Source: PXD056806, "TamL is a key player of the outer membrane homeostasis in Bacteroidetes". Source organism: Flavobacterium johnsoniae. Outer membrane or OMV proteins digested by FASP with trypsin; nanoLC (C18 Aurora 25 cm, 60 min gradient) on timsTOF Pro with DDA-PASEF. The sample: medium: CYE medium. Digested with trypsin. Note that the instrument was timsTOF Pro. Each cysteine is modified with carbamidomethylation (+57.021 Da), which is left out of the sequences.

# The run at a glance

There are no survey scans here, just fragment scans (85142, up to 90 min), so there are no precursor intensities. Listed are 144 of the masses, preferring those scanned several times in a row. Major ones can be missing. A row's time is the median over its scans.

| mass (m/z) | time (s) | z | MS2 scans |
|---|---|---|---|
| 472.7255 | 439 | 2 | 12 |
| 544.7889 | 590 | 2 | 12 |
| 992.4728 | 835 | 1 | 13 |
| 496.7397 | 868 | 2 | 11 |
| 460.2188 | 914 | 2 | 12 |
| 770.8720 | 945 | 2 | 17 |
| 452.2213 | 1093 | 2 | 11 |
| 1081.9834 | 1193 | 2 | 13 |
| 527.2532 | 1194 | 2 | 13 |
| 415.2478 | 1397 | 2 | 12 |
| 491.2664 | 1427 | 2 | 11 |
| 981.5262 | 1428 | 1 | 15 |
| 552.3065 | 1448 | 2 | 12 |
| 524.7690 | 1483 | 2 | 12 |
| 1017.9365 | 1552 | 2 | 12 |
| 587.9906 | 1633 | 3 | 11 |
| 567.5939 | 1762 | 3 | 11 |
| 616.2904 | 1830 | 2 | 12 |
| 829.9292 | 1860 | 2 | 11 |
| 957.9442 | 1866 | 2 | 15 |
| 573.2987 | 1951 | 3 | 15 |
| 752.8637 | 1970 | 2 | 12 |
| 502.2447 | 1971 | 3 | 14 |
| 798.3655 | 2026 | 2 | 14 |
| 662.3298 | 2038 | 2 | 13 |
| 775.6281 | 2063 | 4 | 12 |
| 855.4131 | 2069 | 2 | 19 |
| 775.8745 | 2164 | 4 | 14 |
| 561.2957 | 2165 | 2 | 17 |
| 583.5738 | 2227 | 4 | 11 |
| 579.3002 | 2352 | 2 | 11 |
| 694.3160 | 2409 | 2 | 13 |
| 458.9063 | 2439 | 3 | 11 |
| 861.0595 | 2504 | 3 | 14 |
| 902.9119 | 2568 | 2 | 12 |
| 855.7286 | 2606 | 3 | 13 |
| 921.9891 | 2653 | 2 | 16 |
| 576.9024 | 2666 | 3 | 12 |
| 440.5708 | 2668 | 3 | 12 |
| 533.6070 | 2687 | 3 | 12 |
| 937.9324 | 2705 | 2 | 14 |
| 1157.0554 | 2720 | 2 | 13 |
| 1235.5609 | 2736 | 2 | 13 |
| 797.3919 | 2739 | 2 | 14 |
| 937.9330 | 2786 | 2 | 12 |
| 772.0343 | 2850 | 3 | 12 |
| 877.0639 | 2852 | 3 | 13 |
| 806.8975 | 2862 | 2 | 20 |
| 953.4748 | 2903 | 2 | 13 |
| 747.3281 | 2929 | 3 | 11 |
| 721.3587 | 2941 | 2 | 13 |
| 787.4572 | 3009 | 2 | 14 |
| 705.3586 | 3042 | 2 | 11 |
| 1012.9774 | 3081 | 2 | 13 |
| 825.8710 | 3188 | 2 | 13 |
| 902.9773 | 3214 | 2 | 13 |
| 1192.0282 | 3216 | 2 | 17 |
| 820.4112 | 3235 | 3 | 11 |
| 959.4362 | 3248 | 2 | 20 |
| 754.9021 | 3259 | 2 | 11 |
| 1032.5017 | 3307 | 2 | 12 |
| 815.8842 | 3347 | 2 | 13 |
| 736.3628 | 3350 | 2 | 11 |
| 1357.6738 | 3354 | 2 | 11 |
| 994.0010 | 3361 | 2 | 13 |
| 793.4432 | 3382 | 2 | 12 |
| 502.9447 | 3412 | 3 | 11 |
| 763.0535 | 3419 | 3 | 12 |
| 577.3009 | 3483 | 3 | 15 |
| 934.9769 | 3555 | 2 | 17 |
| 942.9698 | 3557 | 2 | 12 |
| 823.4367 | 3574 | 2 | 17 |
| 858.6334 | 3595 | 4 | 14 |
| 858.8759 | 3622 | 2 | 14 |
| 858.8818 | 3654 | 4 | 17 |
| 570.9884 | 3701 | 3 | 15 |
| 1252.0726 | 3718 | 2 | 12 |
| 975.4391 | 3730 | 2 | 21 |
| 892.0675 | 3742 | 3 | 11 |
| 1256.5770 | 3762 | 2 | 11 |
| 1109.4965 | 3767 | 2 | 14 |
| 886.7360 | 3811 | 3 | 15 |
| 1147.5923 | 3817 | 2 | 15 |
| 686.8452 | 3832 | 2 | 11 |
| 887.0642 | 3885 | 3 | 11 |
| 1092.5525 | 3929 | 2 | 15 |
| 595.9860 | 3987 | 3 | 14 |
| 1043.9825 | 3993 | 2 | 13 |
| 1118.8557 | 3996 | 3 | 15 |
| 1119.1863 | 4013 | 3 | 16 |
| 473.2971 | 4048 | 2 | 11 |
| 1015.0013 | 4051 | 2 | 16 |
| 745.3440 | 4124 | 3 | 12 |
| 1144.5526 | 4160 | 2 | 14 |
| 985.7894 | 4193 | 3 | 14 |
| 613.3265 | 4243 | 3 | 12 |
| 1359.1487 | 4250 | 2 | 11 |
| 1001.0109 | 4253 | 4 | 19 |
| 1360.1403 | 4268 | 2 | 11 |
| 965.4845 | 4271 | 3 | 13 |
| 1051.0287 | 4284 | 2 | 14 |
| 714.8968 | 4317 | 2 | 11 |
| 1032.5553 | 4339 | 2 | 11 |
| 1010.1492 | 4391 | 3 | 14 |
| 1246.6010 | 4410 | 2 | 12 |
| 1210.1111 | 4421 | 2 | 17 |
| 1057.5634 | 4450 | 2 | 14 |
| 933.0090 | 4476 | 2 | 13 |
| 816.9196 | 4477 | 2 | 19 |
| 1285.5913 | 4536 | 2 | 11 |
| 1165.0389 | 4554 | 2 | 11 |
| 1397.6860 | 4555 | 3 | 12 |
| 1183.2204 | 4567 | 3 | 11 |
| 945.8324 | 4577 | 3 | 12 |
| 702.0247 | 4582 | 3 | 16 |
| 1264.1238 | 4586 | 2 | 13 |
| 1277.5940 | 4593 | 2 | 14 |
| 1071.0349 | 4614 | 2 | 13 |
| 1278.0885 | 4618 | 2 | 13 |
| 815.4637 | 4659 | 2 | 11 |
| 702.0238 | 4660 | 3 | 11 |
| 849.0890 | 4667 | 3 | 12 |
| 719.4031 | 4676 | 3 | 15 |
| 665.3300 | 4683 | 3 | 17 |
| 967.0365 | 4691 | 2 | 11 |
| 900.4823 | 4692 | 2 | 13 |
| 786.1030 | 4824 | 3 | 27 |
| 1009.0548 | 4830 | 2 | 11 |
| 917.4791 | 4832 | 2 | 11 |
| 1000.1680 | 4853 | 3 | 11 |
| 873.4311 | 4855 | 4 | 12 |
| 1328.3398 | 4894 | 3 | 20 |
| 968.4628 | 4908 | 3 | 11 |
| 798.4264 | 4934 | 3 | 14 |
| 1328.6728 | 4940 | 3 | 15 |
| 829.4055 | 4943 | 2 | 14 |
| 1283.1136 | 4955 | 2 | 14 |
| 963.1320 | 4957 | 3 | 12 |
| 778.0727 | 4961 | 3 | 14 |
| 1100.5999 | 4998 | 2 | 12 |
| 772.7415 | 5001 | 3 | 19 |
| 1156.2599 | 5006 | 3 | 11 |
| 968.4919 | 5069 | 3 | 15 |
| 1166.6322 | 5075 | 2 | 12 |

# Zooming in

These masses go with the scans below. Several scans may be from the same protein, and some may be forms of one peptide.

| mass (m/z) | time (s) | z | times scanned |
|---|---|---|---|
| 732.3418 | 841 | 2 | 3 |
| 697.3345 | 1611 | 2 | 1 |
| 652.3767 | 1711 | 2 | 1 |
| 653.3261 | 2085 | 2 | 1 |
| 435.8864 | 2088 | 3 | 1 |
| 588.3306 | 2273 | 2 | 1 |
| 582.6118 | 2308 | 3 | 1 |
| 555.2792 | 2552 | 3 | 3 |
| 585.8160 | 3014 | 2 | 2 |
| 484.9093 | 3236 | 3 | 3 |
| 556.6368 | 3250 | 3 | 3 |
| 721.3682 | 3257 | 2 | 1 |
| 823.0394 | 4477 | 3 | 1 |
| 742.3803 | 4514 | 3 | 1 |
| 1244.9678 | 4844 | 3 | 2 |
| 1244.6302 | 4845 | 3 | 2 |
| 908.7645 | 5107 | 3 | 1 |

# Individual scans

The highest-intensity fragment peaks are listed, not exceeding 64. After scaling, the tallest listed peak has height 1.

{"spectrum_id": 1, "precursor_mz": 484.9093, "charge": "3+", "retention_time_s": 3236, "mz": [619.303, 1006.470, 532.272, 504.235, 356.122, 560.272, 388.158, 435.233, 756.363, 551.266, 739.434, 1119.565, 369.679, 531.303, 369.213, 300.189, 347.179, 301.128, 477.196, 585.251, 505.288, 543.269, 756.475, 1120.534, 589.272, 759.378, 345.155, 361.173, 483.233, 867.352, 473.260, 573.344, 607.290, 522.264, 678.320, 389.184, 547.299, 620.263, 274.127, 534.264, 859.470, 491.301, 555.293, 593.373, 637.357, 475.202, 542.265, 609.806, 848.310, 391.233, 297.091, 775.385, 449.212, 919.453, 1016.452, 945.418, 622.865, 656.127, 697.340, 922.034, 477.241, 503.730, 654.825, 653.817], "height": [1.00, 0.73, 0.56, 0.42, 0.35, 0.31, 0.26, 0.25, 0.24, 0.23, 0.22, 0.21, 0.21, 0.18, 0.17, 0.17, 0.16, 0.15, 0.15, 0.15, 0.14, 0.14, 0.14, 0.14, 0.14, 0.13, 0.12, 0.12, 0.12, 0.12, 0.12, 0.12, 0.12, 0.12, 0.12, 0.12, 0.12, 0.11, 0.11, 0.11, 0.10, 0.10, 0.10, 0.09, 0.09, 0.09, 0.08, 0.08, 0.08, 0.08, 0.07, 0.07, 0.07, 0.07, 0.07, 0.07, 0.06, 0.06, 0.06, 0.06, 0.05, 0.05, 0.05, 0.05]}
What it could be:
  FSVISYHSLEDR, probability 99%
Interpreted peaks:
mz,ion
300.189,internal-SVI
369.679,y(6)-H2O++
388.158,internal-SYH
503.730,y(8)++
532.272,y(4)
551.266,y(9)-H2O++
560.272,y(9)++
609.806,y(10)++
619.303,y(5)
756.363,y(6)
1006.470,y(8)
1119.565,y(9)

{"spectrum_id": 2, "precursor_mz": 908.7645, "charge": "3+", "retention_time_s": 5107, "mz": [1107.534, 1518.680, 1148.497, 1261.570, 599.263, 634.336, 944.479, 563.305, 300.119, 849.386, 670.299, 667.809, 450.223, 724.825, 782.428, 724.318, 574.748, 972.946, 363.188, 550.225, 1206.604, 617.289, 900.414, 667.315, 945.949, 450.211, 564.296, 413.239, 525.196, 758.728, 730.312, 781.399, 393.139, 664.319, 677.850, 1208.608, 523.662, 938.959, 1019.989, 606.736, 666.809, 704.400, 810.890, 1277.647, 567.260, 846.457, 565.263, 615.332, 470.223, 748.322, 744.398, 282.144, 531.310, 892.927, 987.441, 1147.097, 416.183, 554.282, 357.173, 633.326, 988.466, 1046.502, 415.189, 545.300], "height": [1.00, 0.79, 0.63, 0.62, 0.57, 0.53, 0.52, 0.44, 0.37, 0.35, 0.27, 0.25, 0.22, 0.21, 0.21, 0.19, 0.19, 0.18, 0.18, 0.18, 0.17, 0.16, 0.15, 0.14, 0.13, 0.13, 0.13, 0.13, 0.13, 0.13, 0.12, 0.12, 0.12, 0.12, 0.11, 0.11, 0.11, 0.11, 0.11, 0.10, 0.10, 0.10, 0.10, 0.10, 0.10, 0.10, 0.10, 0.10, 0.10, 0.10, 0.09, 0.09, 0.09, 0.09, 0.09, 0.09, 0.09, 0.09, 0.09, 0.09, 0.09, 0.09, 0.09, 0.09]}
What it could be:
  TPM(+15.99)GFLGEPSDIADAVYYFALSESK, probability 55%
  TPMGYLGEPSDIADAVYYFALSESK, probability 35%
Interpreted peaks for the leading candidate:
mz,ion
282.144,b(3)-CH4SO
300.119,internal-PSD
363.188,y(3)
450.223,y(4)
545.300,y(5)-H2O
550.225,b(5)
554.282,y(9)++
563.305,y(5)
634.336,y(6)
781.399,y(7)
849.386,b(8)
944.479,y(8)
1107.534,y(9)
1148.497,b(11)
1206.604,y(10)
1261.570,b(12)
1277.647,y(11)
1518.680,b(15)

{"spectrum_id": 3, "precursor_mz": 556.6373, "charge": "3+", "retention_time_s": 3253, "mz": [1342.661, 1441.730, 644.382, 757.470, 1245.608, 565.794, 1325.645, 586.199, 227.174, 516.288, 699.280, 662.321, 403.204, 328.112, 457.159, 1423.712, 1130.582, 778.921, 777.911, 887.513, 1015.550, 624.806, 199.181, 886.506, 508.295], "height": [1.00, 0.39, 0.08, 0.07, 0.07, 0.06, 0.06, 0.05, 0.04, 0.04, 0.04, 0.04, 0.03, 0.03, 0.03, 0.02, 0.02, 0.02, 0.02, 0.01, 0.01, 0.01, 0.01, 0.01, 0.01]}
What it could be:
  LIVPDDEEIKINNR, probability 99%
Interpreted peaks:
mz,ion
199.181,a(2)
227.174,b(2)
328.112,internal-PDD
403.204,y(3)
457.159,internal-PDDE
516.288,y(4)
565.794,y(9)++
586.199,internal-PDDEE
644.382,y(5)
699.280,internal-PDDEEI
757.470,y(6)
777.911,y(13)++
886.506,y(7)
1015.550,y(8)
1130.582,y(9)
1245.608,y(10)
1325.645,y(11)-NH3
1342.661,y(11)
1423.712,y(12)-H2O
1441.730,y(12)

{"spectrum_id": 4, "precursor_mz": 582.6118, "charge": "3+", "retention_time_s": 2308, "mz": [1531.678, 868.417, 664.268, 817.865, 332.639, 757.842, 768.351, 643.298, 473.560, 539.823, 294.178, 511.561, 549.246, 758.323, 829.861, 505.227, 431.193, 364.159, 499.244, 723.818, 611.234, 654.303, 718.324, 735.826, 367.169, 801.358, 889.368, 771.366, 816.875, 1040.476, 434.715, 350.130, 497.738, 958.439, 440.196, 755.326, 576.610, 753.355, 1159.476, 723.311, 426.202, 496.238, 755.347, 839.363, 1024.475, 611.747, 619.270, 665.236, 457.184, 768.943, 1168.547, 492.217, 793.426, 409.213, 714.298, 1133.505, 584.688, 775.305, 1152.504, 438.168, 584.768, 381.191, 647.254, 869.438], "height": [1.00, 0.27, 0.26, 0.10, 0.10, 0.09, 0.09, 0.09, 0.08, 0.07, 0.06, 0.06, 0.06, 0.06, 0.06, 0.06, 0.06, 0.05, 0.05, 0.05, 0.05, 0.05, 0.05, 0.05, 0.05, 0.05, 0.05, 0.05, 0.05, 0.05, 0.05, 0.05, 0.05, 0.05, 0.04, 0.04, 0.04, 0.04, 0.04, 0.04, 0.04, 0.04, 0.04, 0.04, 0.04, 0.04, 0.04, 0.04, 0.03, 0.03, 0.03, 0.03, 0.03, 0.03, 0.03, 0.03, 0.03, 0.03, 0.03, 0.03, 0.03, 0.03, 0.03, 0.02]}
What it could be:
  LTPEHQGDPQFSDFK, probability 99%
Interpreted peaks:
mz,ion
294.178,y(2)
364.159,internal-PEH
409.213,y(3)
426.202,y(7)-NH3++
431.193,b(8)-NH3++
434.715,y(7)++
492.217,y(8)++
496.238,y(4)
576.610,p-H2O+++
584.768,y(10)++
643.298,y(5)
664.268,internal-PEHQGD
718.324,b(13)-NH3++
753.355,y(6)-H2O
757.842,y(13)-NH3++
771.366,y(6)
816.875,y(14)++
868.417,y(7)
958.439,b(9)-NH3
1040.476,y(9)
1168.547,y(10)
1531.678,y(13)

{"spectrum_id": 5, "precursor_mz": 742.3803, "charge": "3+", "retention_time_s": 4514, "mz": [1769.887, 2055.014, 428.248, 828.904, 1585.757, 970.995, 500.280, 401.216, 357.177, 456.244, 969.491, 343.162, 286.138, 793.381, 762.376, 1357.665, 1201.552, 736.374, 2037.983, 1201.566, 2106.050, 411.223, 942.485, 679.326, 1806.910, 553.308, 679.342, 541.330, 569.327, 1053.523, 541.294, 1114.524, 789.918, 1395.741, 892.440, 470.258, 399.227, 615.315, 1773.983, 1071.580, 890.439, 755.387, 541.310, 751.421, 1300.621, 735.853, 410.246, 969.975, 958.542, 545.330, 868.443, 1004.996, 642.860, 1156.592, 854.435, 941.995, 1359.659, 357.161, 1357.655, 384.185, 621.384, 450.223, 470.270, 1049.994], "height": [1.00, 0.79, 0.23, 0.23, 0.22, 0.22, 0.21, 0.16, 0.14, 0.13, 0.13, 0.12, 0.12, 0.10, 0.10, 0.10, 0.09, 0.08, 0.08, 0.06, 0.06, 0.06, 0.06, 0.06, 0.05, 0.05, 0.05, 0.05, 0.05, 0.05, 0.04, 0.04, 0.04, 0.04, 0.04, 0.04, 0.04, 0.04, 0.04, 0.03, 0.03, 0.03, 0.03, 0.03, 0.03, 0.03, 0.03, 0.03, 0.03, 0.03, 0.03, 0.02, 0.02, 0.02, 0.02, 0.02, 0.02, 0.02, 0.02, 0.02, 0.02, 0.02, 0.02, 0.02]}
What it could be:
  AVDGILADLGVSSHQFDVPER, probability 99%
Interpreted peaks:
mz,ion
286.138,b(3)
343.162,b(4)
357.177,internal-ADLG
384.185,y(3)-NH3
401.216,y(3)
428.248,a(5)
456.244,b(5)
500.280,y(4)
541.330,a(6)
569.327,b(6)
615.315,y(5)
679.326,y(12)++
736.374,p-H2O+++
755.387,b(8)
762.376,y(6)
793.381,y(14)++
828.904,y(15)++
854.435,b(17)-H2O++
890.439,y(7)
941.995,y(17)++
1114.524,y(9)
1201.566,y(10)
1300.621,y(11)
1357.655,y(12)
1585.757,y(14)
1769.887,y(16)
1806.910,b(18)-H2O
2037.983,y(19)-NH3
2055.014,y(19)

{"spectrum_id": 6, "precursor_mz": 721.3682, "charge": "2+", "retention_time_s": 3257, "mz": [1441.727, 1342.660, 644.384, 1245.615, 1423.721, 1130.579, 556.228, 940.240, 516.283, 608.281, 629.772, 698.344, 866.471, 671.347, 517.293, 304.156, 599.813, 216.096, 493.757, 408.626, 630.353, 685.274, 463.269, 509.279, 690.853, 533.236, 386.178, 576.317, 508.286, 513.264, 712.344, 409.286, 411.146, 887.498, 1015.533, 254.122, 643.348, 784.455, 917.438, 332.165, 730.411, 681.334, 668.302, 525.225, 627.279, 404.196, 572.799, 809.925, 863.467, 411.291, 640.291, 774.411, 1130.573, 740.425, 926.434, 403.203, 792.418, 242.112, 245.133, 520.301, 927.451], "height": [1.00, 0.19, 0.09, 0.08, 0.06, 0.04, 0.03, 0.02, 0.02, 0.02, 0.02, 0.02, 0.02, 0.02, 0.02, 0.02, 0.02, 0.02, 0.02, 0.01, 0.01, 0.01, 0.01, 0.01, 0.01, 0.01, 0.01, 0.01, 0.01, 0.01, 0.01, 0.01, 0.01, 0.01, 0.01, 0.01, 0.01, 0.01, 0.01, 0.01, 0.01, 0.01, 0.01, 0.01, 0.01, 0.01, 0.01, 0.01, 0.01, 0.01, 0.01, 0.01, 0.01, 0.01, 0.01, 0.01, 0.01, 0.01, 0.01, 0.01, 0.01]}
Relative to scan 3, the neutral mass is about 226.17 Da lighter. Shared peaks include that scan's y(3), y(4), y(5), y(8), y(9), y(10) and y(11).
What it could be:
  VPDDEEIKINNR, probability 99%
Interpreted peaks:
mz,ion
386.178,y(3)-NH3
403.203,y(3)
508.286,y(8)++
516.283,y(4)
556.228,b(5)
644.384,y(5)
685.274,b(6)
926.434,b(8)
1015.533,y(8)
1130.579,y(9)
1245.615,y(10)
1342.660,y(11)
1441.727,p

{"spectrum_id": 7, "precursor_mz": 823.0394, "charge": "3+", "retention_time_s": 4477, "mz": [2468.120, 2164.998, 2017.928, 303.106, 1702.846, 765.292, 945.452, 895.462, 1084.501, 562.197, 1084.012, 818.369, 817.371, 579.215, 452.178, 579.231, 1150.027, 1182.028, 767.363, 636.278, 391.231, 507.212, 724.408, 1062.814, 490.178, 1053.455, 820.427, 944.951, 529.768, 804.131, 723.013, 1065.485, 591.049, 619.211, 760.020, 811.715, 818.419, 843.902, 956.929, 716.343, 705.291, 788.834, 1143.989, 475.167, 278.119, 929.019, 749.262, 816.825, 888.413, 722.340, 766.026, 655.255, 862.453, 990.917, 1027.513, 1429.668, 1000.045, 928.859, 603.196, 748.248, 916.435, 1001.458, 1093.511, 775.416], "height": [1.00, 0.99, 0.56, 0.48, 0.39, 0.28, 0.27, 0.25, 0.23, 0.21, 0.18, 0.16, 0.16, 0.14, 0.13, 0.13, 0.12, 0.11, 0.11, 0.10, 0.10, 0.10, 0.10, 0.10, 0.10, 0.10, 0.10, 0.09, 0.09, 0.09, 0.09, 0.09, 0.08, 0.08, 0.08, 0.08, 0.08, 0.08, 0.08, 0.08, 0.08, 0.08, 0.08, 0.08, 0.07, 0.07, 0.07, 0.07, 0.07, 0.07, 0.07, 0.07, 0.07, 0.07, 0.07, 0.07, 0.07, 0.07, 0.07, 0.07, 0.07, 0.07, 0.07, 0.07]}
What it could be:
  NGMFEGEPERDFYGNFSVPFK, probability 90%
Interpreted peaks:
mz,ion
391.231,y(3)
529.768,y(9)++
562.197,b(5)-NH3
579.215,b(5)
619.211,b(6)-NH3
705.291,b(12)++
722.340,y(18)+++
724.408,y(6)
748.248,b(7)-NH3
765.292,b(7)
817.371,p-NH3+++
820.427,y(7)-H2O
895.462,y(8)
916.435,y(15)++
944.951,y(16)++
1702.846,y(14)
2017.928,y(17)
2164.998,y(18)

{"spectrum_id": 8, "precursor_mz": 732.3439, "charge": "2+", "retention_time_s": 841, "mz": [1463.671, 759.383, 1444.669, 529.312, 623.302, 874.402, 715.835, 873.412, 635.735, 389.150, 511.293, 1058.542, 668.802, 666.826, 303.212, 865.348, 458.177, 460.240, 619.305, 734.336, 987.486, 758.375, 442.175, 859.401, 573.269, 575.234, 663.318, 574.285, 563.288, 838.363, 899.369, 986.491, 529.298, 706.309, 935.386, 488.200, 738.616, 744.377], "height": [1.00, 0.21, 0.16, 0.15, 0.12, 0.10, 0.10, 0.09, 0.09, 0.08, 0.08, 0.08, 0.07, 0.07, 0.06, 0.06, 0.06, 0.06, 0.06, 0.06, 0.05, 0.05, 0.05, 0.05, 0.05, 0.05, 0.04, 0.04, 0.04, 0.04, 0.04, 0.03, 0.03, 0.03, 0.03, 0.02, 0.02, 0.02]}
What it could be:
  MSSTALDNDPERK, probability 99%
Interpreted peaks:
mz,ion
303.212,y(2)
389.150,b(4)-H2O
511.293,y(4)-H2O
529.312,y(4)
573.269,b(6)-H2O
623.302,y(11)++
666.826,y(12)++
706.309,b(7)
758.375,y(6)
873.412,y(7)
935.386,b(9)
986.491,y(8)

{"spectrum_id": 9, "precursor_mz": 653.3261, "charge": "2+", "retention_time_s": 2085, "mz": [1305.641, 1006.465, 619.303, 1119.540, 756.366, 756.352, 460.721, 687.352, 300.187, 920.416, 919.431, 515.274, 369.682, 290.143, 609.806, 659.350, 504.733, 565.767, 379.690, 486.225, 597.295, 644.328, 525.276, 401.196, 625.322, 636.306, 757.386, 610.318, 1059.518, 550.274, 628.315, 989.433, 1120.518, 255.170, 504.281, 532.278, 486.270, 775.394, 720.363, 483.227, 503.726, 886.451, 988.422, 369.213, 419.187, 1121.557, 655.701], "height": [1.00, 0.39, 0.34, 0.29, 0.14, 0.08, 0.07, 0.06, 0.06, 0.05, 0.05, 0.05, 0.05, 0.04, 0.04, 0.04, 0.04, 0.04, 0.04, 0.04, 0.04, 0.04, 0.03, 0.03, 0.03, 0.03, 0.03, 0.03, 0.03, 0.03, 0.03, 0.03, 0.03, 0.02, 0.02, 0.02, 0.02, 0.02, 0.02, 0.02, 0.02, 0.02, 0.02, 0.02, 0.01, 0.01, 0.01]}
Relative to scan 1, this peptide measures about 147.07 Da lighter. Recurring here: scan 1's y(4), y(5), y(6), y(8), y(8)++ and y(10)++.
What it could be:
  SVISYHSLEDR, probability 99%
Interpreted peaks:
mz,ion
290.143,y(2)
300.187,b(3)
369.213,b(4)-H2O
369.682,y(6)-H2O++
419.187,y(3)
503.726,y(8)++
532.278,y(4)
609.806,y(10)++
619.303,y(5)
644.328,p-H2O++
659.350,a(6)
687.352,b(6)
756.366,y(6)
919.431,y(7)
989.433,y(8)-NH3
1006.465,y(8)
1119.540,y(9)
1305.641,p

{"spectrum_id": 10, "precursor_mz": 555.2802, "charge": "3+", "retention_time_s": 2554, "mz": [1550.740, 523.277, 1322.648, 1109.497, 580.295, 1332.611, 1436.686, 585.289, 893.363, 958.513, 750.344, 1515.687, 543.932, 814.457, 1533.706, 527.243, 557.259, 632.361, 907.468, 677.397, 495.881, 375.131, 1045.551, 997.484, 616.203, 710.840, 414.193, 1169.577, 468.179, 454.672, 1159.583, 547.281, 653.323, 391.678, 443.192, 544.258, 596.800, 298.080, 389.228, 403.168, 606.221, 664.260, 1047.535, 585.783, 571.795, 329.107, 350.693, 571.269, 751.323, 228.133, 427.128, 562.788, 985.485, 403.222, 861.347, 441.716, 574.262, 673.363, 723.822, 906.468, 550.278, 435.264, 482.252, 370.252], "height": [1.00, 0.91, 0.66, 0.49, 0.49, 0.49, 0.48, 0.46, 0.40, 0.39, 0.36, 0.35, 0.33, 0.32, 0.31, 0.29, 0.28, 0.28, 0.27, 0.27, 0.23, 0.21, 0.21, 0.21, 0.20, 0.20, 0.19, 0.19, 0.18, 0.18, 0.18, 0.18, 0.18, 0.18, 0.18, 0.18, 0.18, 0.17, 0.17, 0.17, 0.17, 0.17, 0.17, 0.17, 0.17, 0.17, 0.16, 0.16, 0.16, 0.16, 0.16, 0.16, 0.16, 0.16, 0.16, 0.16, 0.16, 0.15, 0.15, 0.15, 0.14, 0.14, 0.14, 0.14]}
What it could be:
  LNNYNSGSHEIFLR, probability 99%
Interpreted peaks:
mz,ion
228.133,b(2)
435.264,y(3)
523.277,y(9)++
580.295,y(10)++
653.323,y(11)-NH3++
677.397,y(5)
814.457,y(6)
958.513,y(8)
1045.551,y(9)
1159.583,y(10)
1322.648,y(11)
1436.686,y(12)
1533.706,y(13)-NH3
1550.740,y(13)

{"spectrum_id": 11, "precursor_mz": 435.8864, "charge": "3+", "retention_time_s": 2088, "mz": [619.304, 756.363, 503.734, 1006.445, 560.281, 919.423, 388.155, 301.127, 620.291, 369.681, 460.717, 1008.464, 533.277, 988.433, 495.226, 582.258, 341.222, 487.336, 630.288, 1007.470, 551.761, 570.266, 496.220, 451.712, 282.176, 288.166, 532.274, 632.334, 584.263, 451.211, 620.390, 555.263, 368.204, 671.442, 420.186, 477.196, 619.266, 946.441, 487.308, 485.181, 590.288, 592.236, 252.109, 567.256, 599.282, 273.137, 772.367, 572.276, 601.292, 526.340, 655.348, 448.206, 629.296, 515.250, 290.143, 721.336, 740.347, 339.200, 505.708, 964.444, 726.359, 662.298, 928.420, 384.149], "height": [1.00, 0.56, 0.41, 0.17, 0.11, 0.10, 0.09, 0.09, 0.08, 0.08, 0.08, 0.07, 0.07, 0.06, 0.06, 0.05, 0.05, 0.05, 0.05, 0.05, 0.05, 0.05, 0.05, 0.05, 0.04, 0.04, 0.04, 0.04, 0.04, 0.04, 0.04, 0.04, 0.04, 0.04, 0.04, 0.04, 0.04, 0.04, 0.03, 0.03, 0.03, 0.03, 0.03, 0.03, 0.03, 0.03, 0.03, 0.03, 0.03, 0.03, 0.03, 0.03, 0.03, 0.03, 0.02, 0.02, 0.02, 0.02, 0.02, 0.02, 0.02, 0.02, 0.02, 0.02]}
The same neutral mass as scan 9, in a different charge state and at about the same time. The peaks in common include that scan's y(2), y(4), y(5), y(6), y(7), y(8) and y(8)++.
What it could be:
  SVISYHSLEDR, probability 99%
Interpreted peaks:
mz,ion
273.137,internal-YH-CO
282.176,b(3)-H2O
290.143,y(2)
301.127,internal-YH
369.681,y(6)-H2O++
451.211,y(7)-H2O++
451.712,y(7)-NH3++
495.226,y(8)-NH3++
503.734,y(8)++
515.250,y(4)-NH3
532.274,y(4)
551.761,y(9)-NH3++
560.281,y(9)++
601.292,y(5)-H2O
619.304,y(5)
756.363,y(6)
919.423,y(7)
988.433,y(8)-H2O
1006.445,y(8)

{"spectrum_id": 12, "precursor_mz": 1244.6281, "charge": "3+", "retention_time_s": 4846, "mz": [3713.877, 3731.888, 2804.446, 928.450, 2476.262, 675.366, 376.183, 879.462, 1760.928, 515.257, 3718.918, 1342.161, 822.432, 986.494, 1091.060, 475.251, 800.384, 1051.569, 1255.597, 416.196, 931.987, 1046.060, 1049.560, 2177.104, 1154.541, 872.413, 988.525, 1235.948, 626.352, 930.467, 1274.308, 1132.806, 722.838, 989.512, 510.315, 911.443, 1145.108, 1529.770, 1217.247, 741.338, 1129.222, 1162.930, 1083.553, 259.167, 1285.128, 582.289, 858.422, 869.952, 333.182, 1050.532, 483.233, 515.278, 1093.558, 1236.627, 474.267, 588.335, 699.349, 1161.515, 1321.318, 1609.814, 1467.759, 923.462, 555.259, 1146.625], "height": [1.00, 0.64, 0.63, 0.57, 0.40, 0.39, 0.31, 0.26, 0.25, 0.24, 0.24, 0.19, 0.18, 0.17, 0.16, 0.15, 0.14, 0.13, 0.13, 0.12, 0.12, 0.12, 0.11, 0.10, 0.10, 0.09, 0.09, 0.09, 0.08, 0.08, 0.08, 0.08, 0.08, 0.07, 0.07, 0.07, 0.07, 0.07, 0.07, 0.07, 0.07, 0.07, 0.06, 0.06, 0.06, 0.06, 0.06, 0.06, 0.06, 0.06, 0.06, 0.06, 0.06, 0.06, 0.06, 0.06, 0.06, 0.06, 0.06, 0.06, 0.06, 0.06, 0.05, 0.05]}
What it could be:
  TQWVGLDGAPETSTLSLNTPINSSNVGLGFSLVNDK, probability 90%
Interpreted peaks:
mz,ion
376.183,y(3)
416.196,b(3)
475.251,y(4)
515.257,b(4)
555.259,b(5)-NH3
588.335,y(5)
675.366,y(6)
800.384,b(7)
822.432,y(7)
879.462,y(8)
911.443,b(9)-NH3
928.450,b(9)
988.525,y(19)++
1049.560,y(10)
1145.108,y(22)++
1154.541,b(11)
1255.597,b(12)
1760.928,y(17)
2804.446,y(27)
3731.888,p

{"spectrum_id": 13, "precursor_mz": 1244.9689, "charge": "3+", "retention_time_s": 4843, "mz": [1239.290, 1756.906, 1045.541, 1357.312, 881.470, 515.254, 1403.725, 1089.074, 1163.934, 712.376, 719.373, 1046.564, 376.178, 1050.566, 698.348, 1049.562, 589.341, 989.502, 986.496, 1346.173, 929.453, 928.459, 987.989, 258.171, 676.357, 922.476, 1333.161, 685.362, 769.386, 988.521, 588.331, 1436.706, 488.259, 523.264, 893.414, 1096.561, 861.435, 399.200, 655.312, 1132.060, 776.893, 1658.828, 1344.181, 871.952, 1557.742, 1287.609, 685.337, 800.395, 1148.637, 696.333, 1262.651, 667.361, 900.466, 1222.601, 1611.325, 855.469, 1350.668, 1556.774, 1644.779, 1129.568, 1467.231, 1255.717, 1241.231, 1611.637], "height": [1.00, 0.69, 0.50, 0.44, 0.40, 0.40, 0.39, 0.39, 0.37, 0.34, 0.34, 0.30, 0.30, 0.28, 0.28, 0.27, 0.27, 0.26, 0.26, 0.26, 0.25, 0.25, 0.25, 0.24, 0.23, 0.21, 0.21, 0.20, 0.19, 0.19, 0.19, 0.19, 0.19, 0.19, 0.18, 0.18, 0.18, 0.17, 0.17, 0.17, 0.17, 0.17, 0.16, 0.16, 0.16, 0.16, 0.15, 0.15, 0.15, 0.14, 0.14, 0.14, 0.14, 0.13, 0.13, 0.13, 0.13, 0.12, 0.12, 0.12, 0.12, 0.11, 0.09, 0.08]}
What it could be:
  TQWVGLDGAPETSTLSLNTPIN(+0.98)SSNVGLGFSLVNDK, probability 30%
  TQWVGLDGAPETSTLSLNTPINSSN(+0.98)VGLGFSLVNDK, probability 25%
  TQWVGLDGAPETSTLSLNTPINSSNVGLGFSLVNDK with an M+1 precursor, probability 25%
  other, probability 20%
Interpreted peaks for the leading candidate:
mz,ion
376.178,y(3)
488.259,y(9)-NH3++
515.254,b(4)
588.331,y(5)
667.361,b(6)-H2O
685.362,b(6)
800.395,b(7)
861.435,y(8)-H2O
881.470,y(17)++
928.459,b(9)
1045.541,y(20)++
1049.562,y(10)
1050.566,y(10) iso1
1089.074,y(21)++
1148.637,y(11)
1239.290,p-NH3+++
1262.651,y(12)
1346.173,y(26)-NH3++
1467.231,y(29)++
1556.774,b(15)
1756.906,b(17)

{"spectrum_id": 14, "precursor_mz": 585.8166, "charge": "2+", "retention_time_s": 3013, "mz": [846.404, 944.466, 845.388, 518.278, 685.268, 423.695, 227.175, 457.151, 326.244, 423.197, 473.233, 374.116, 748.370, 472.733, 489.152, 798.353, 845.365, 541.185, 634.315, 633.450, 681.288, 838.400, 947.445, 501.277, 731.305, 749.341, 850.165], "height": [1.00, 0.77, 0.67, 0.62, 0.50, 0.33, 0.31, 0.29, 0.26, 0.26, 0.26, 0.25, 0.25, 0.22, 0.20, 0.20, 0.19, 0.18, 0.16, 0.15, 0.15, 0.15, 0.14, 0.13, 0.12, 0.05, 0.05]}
Relative to scan 3, this peptide measures about 497.27 Da lighter. Shared peaks include that scan's b(2). Moved by the same mass: scan 3's y(8) to 518.278 (y(4) here), y(11) to 845.388 (y(7) here), y(12) to 944.466 (y(8) here).
What it could be:
  LIVPDDEEIK, probability 90%
Interpreted peaks:
mz,ion
227.175,b(2)
326.244,b(3)
374.116,internal-DEE
423.197,y(7)++
472.733,y(8)++
473.233,y(8)++ iso1
518.278,y(4)
731.305,y(6)-NH3
845.388,y(7)
944.466,y(8)

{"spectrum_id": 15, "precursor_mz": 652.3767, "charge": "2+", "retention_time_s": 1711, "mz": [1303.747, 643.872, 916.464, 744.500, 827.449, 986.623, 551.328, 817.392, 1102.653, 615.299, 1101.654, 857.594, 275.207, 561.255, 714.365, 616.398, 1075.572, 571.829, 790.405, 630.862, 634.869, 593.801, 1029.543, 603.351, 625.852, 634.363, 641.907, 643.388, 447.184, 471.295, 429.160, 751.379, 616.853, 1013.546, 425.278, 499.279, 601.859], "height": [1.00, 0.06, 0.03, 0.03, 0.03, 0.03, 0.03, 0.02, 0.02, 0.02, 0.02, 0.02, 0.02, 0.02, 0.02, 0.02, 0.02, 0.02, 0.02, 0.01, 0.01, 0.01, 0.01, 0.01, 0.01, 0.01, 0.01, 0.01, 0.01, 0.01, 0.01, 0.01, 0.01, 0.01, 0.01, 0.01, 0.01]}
What it could be:
  TTDELKEVLKK, probability 99%
Interpreted peaks:
mz,ion
275.207,y(2)
429.160,b(4)-H2O
551.328,y(9)++
601.859,y(10)++
616.398,y(5)
643.872,p-NH3++
744.500,y(6)
817.392,b(7)
857.594,y(7)
916.464,b(8)
986.623,y(8)
1029.543,b(9)
1101.654,y(9)
1102.653,y(9) iso1
1303.747,p

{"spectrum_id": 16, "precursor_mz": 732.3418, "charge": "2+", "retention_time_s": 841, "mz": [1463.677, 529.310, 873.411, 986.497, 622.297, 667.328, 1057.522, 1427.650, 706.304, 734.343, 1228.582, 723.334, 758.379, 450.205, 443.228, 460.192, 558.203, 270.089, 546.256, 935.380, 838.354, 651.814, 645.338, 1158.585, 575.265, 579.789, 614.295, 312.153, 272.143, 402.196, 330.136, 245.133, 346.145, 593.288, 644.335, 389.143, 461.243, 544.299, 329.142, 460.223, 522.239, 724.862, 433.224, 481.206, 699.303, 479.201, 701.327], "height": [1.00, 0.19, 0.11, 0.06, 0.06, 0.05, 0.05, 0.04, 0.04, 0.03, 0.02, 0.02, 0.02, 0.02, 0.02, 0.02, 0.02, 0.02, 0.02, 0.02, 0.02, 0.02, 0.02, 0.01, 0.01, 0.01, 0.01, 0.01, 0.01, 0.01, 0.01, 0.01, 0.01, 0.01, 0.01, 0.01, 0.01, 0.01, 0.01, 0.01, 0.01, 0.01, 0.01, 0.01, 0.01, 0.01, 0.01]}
The same precursor as scan 8 and at about the same time. The peaks in common include scan 8's b(7), b(9), y(4), y(6), y(7) and y(8).
What it could be:
  MSSTALDNDPERK, probability 99%
Interpreted peaks:
mz,ion
389.143,b(4)-H2O
460.192,b(5)-H2O
529.310,y(4)
579.789,y(10)++
614.295,y(11)-H2O++
644.335,y(5)
706.304,b(7)
723.334,p-H2O++
758.379,y(6)
873.411,y(7)
935.380,b(9)
986.497,y(8)
1057.522,y(9)
1158.585,y(10)
1228.582,y(11)-NH3
1463.677,p

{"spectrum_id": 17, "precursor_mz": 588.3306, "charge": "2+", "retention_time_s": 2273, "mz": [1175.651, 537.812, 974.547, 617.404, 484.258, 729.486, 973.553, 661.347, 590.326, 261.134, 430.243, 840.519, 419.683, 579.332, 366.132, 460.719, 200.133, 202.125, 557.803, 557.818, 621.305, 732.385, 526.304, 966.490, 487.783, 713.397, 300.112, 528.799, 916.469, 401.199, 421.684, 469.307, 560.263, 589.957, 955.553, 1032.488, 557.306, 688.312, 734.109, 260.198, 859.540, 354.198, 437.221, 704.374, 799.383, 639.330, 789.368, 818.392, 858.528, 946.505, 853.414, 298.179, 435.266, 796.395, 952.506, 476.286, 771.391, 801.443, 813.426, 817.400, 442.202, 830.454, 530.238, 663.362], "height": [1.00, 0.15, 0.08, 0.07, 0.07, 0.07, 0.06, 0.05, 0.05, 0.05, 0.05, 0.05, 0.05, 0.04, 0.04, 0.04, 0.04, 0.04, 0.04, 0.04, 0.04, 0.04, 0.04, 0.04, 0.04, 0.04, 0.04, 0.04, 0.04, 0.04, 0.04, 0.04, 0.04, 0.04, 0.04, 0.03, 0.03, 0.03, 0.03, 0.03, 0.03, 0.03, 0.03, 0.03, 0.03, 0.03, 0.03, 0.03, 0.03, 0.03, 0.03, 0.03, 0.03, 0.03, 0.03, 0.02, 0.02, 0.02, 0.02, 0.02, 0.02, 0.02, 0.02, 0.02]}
Against scan 15, this peptide measures about 128.09 Da lighter. The peaks in common include scan 15's b(7) and b(8). Moved by the same mass, divided by the ion's charge: that scan's y(7) to 729.486 (y(6) here), y(8) to 858.528 (y(7) here), y(9) to 973.553 (y(8) here), y(10)++ to 537.812 (y(9)++ here).
What it could be:
  TTDELKEVLK, probability 99%
Interpreted peaks:
mz,ion
260.198,y(2)
528.799,y(9)-H2O++
537.812,y(9)++
560.263,b(5)
579.332,p-H2O++
729.486,y(6)
799.383,b(7)-H2O
817.400,b(7)
840.519,y(7)-H2O
858.528,y(7)
916.469,b(8)
955.553,y(8)-H2O
973.553,y(8)
1175.651,p

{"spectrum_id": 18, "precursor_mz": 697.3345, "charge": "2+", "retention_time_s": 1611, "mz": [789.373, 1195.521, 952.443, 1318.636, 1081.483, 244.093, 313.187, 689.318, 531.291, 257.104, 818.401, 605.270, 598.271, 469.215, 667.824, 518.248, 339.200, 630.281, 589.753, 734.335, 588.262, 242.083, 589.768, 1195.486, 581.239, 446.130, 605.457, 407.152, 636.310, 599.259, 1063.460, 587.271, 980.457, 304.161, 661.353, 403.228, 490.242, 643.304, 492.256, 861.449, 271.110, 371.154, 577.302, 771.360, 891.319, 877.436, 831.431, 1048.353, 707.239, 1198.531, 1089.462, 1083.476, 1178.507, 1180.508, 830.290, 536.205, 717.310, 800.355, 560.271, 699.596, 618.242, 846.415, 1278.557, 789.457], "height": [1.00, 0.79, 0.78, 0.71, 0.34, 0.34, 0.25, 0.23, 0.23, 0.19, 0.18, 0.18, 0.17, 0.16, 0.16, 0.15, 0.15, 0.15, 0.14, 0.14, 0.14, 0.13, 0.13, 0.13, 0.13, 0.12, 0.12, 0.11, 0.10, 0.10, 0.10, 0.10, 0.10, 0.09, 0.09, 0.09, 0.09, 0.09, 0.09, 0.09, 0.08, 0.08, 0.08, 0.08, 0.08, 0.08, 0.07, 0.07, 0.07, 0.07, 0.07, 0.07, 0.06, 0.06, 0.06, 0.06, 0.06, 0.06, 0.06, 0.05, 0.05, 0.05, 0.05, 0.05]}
What it could be:
  VVNEYEEQDLR, probability 99%
Interpreted peaks:
mz,ion
244.093,internal-NE
313.187,b(3)
403.228,y(3)
531.291,y(4)
587.271,b(5)-H2O
588.262,b(5)-NH3
589.753,y(9)-NH3++
598.271,y(9)++
643.304,y(5)-NH3
717.310,b(6)-NH3
734.335,b(6)
771.360,y(6)-H2O
789.373,y(6)
952.443,y(7)
1063.460,y(8)-H2O
1081.483,y(8)
1178.507,y(9)-NH3
1195.521,y(9)

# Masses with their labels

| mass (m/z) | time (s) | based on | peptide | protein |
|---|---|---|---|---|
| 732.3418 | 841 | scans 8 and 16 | MSSTALDNDPERK | Short-chain dehydrogenase/reductase SDR (A5FIE3) |
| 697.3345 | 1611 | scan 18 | VVNEYEEQDLR | rsmH |
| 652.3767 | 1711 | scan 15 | TTDELKEVLKK | rsmH |
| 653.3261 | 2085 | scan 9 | SVISYHSLEDR | rsmH |
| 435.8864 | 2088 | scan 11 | SVISYHSLEDR | rsmH |
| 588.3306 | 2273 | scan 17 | TTDELKEVLK | rsmH |
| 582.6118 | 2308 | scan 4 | LTPEHQGDPQFSDFK | Type IX secretion system membrane protein PorP/SprF (A5FCV6) |
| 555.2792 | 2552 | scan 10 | LNNYNSGSHEIFLR | Type IX secretion system membrane protein PorP/SprF (A5FCV6) |
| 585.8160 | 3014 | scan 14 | LIVPDDEEIK | rsmH |
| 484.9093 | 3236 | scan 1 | FSVISYHSLEDR | rsmH |
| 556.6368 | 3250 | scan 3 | LIVPDDEEIKINNR | rsmH |
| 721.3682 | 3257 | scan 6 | VPDDEEIKINNR | rsmH |
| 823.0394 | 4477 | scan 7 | NGMFEGEPERDFYGNFSVPFK | rsmH |
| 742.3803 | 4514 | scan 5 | AVDGILADLGVSSHQFDVPER | rsmH |
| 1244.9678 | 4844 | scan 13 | TQWVGLDGAPETSTLSLNTPIN(+0.98)SSNVGLGFSLVNDK (only a guess) | Type IX secretion system membrane protein PorP/SprF (A5FCV6), if the peptide is right |
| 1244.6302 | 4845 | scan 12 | TQWVGLDGAPETSTLSLNTPINSSNVGLGFSLVNDK | Type IX secretion system membrane protein PorP/SprF (A5FCV6) |
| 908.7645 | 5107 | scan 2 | TPM(+15.99)GFLGEPSDIADAVYYFALSESK (uncertain) | - |

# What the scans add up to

- Scans 1, 3, 5, 6, 7, 9, 11, 14, 15, 17 and 18: 10 peptides of Ribosomal RNA small subunit methyltransferase H (rsmH, A5FIX6). These scans cover residues 92-112, 137-147, 177-187, 233-244, 252-272 and 277-290 of its 302 residues.
- Scans 4, 10 and 12: 3 peptides of Type IX secretion system membrane protein PorP/SprF (Fjoh_3951, A5FCV6). These scans cover residues 52-87, 130-144 and 274-287 of its 303 residues. Scan 13 may belong here too.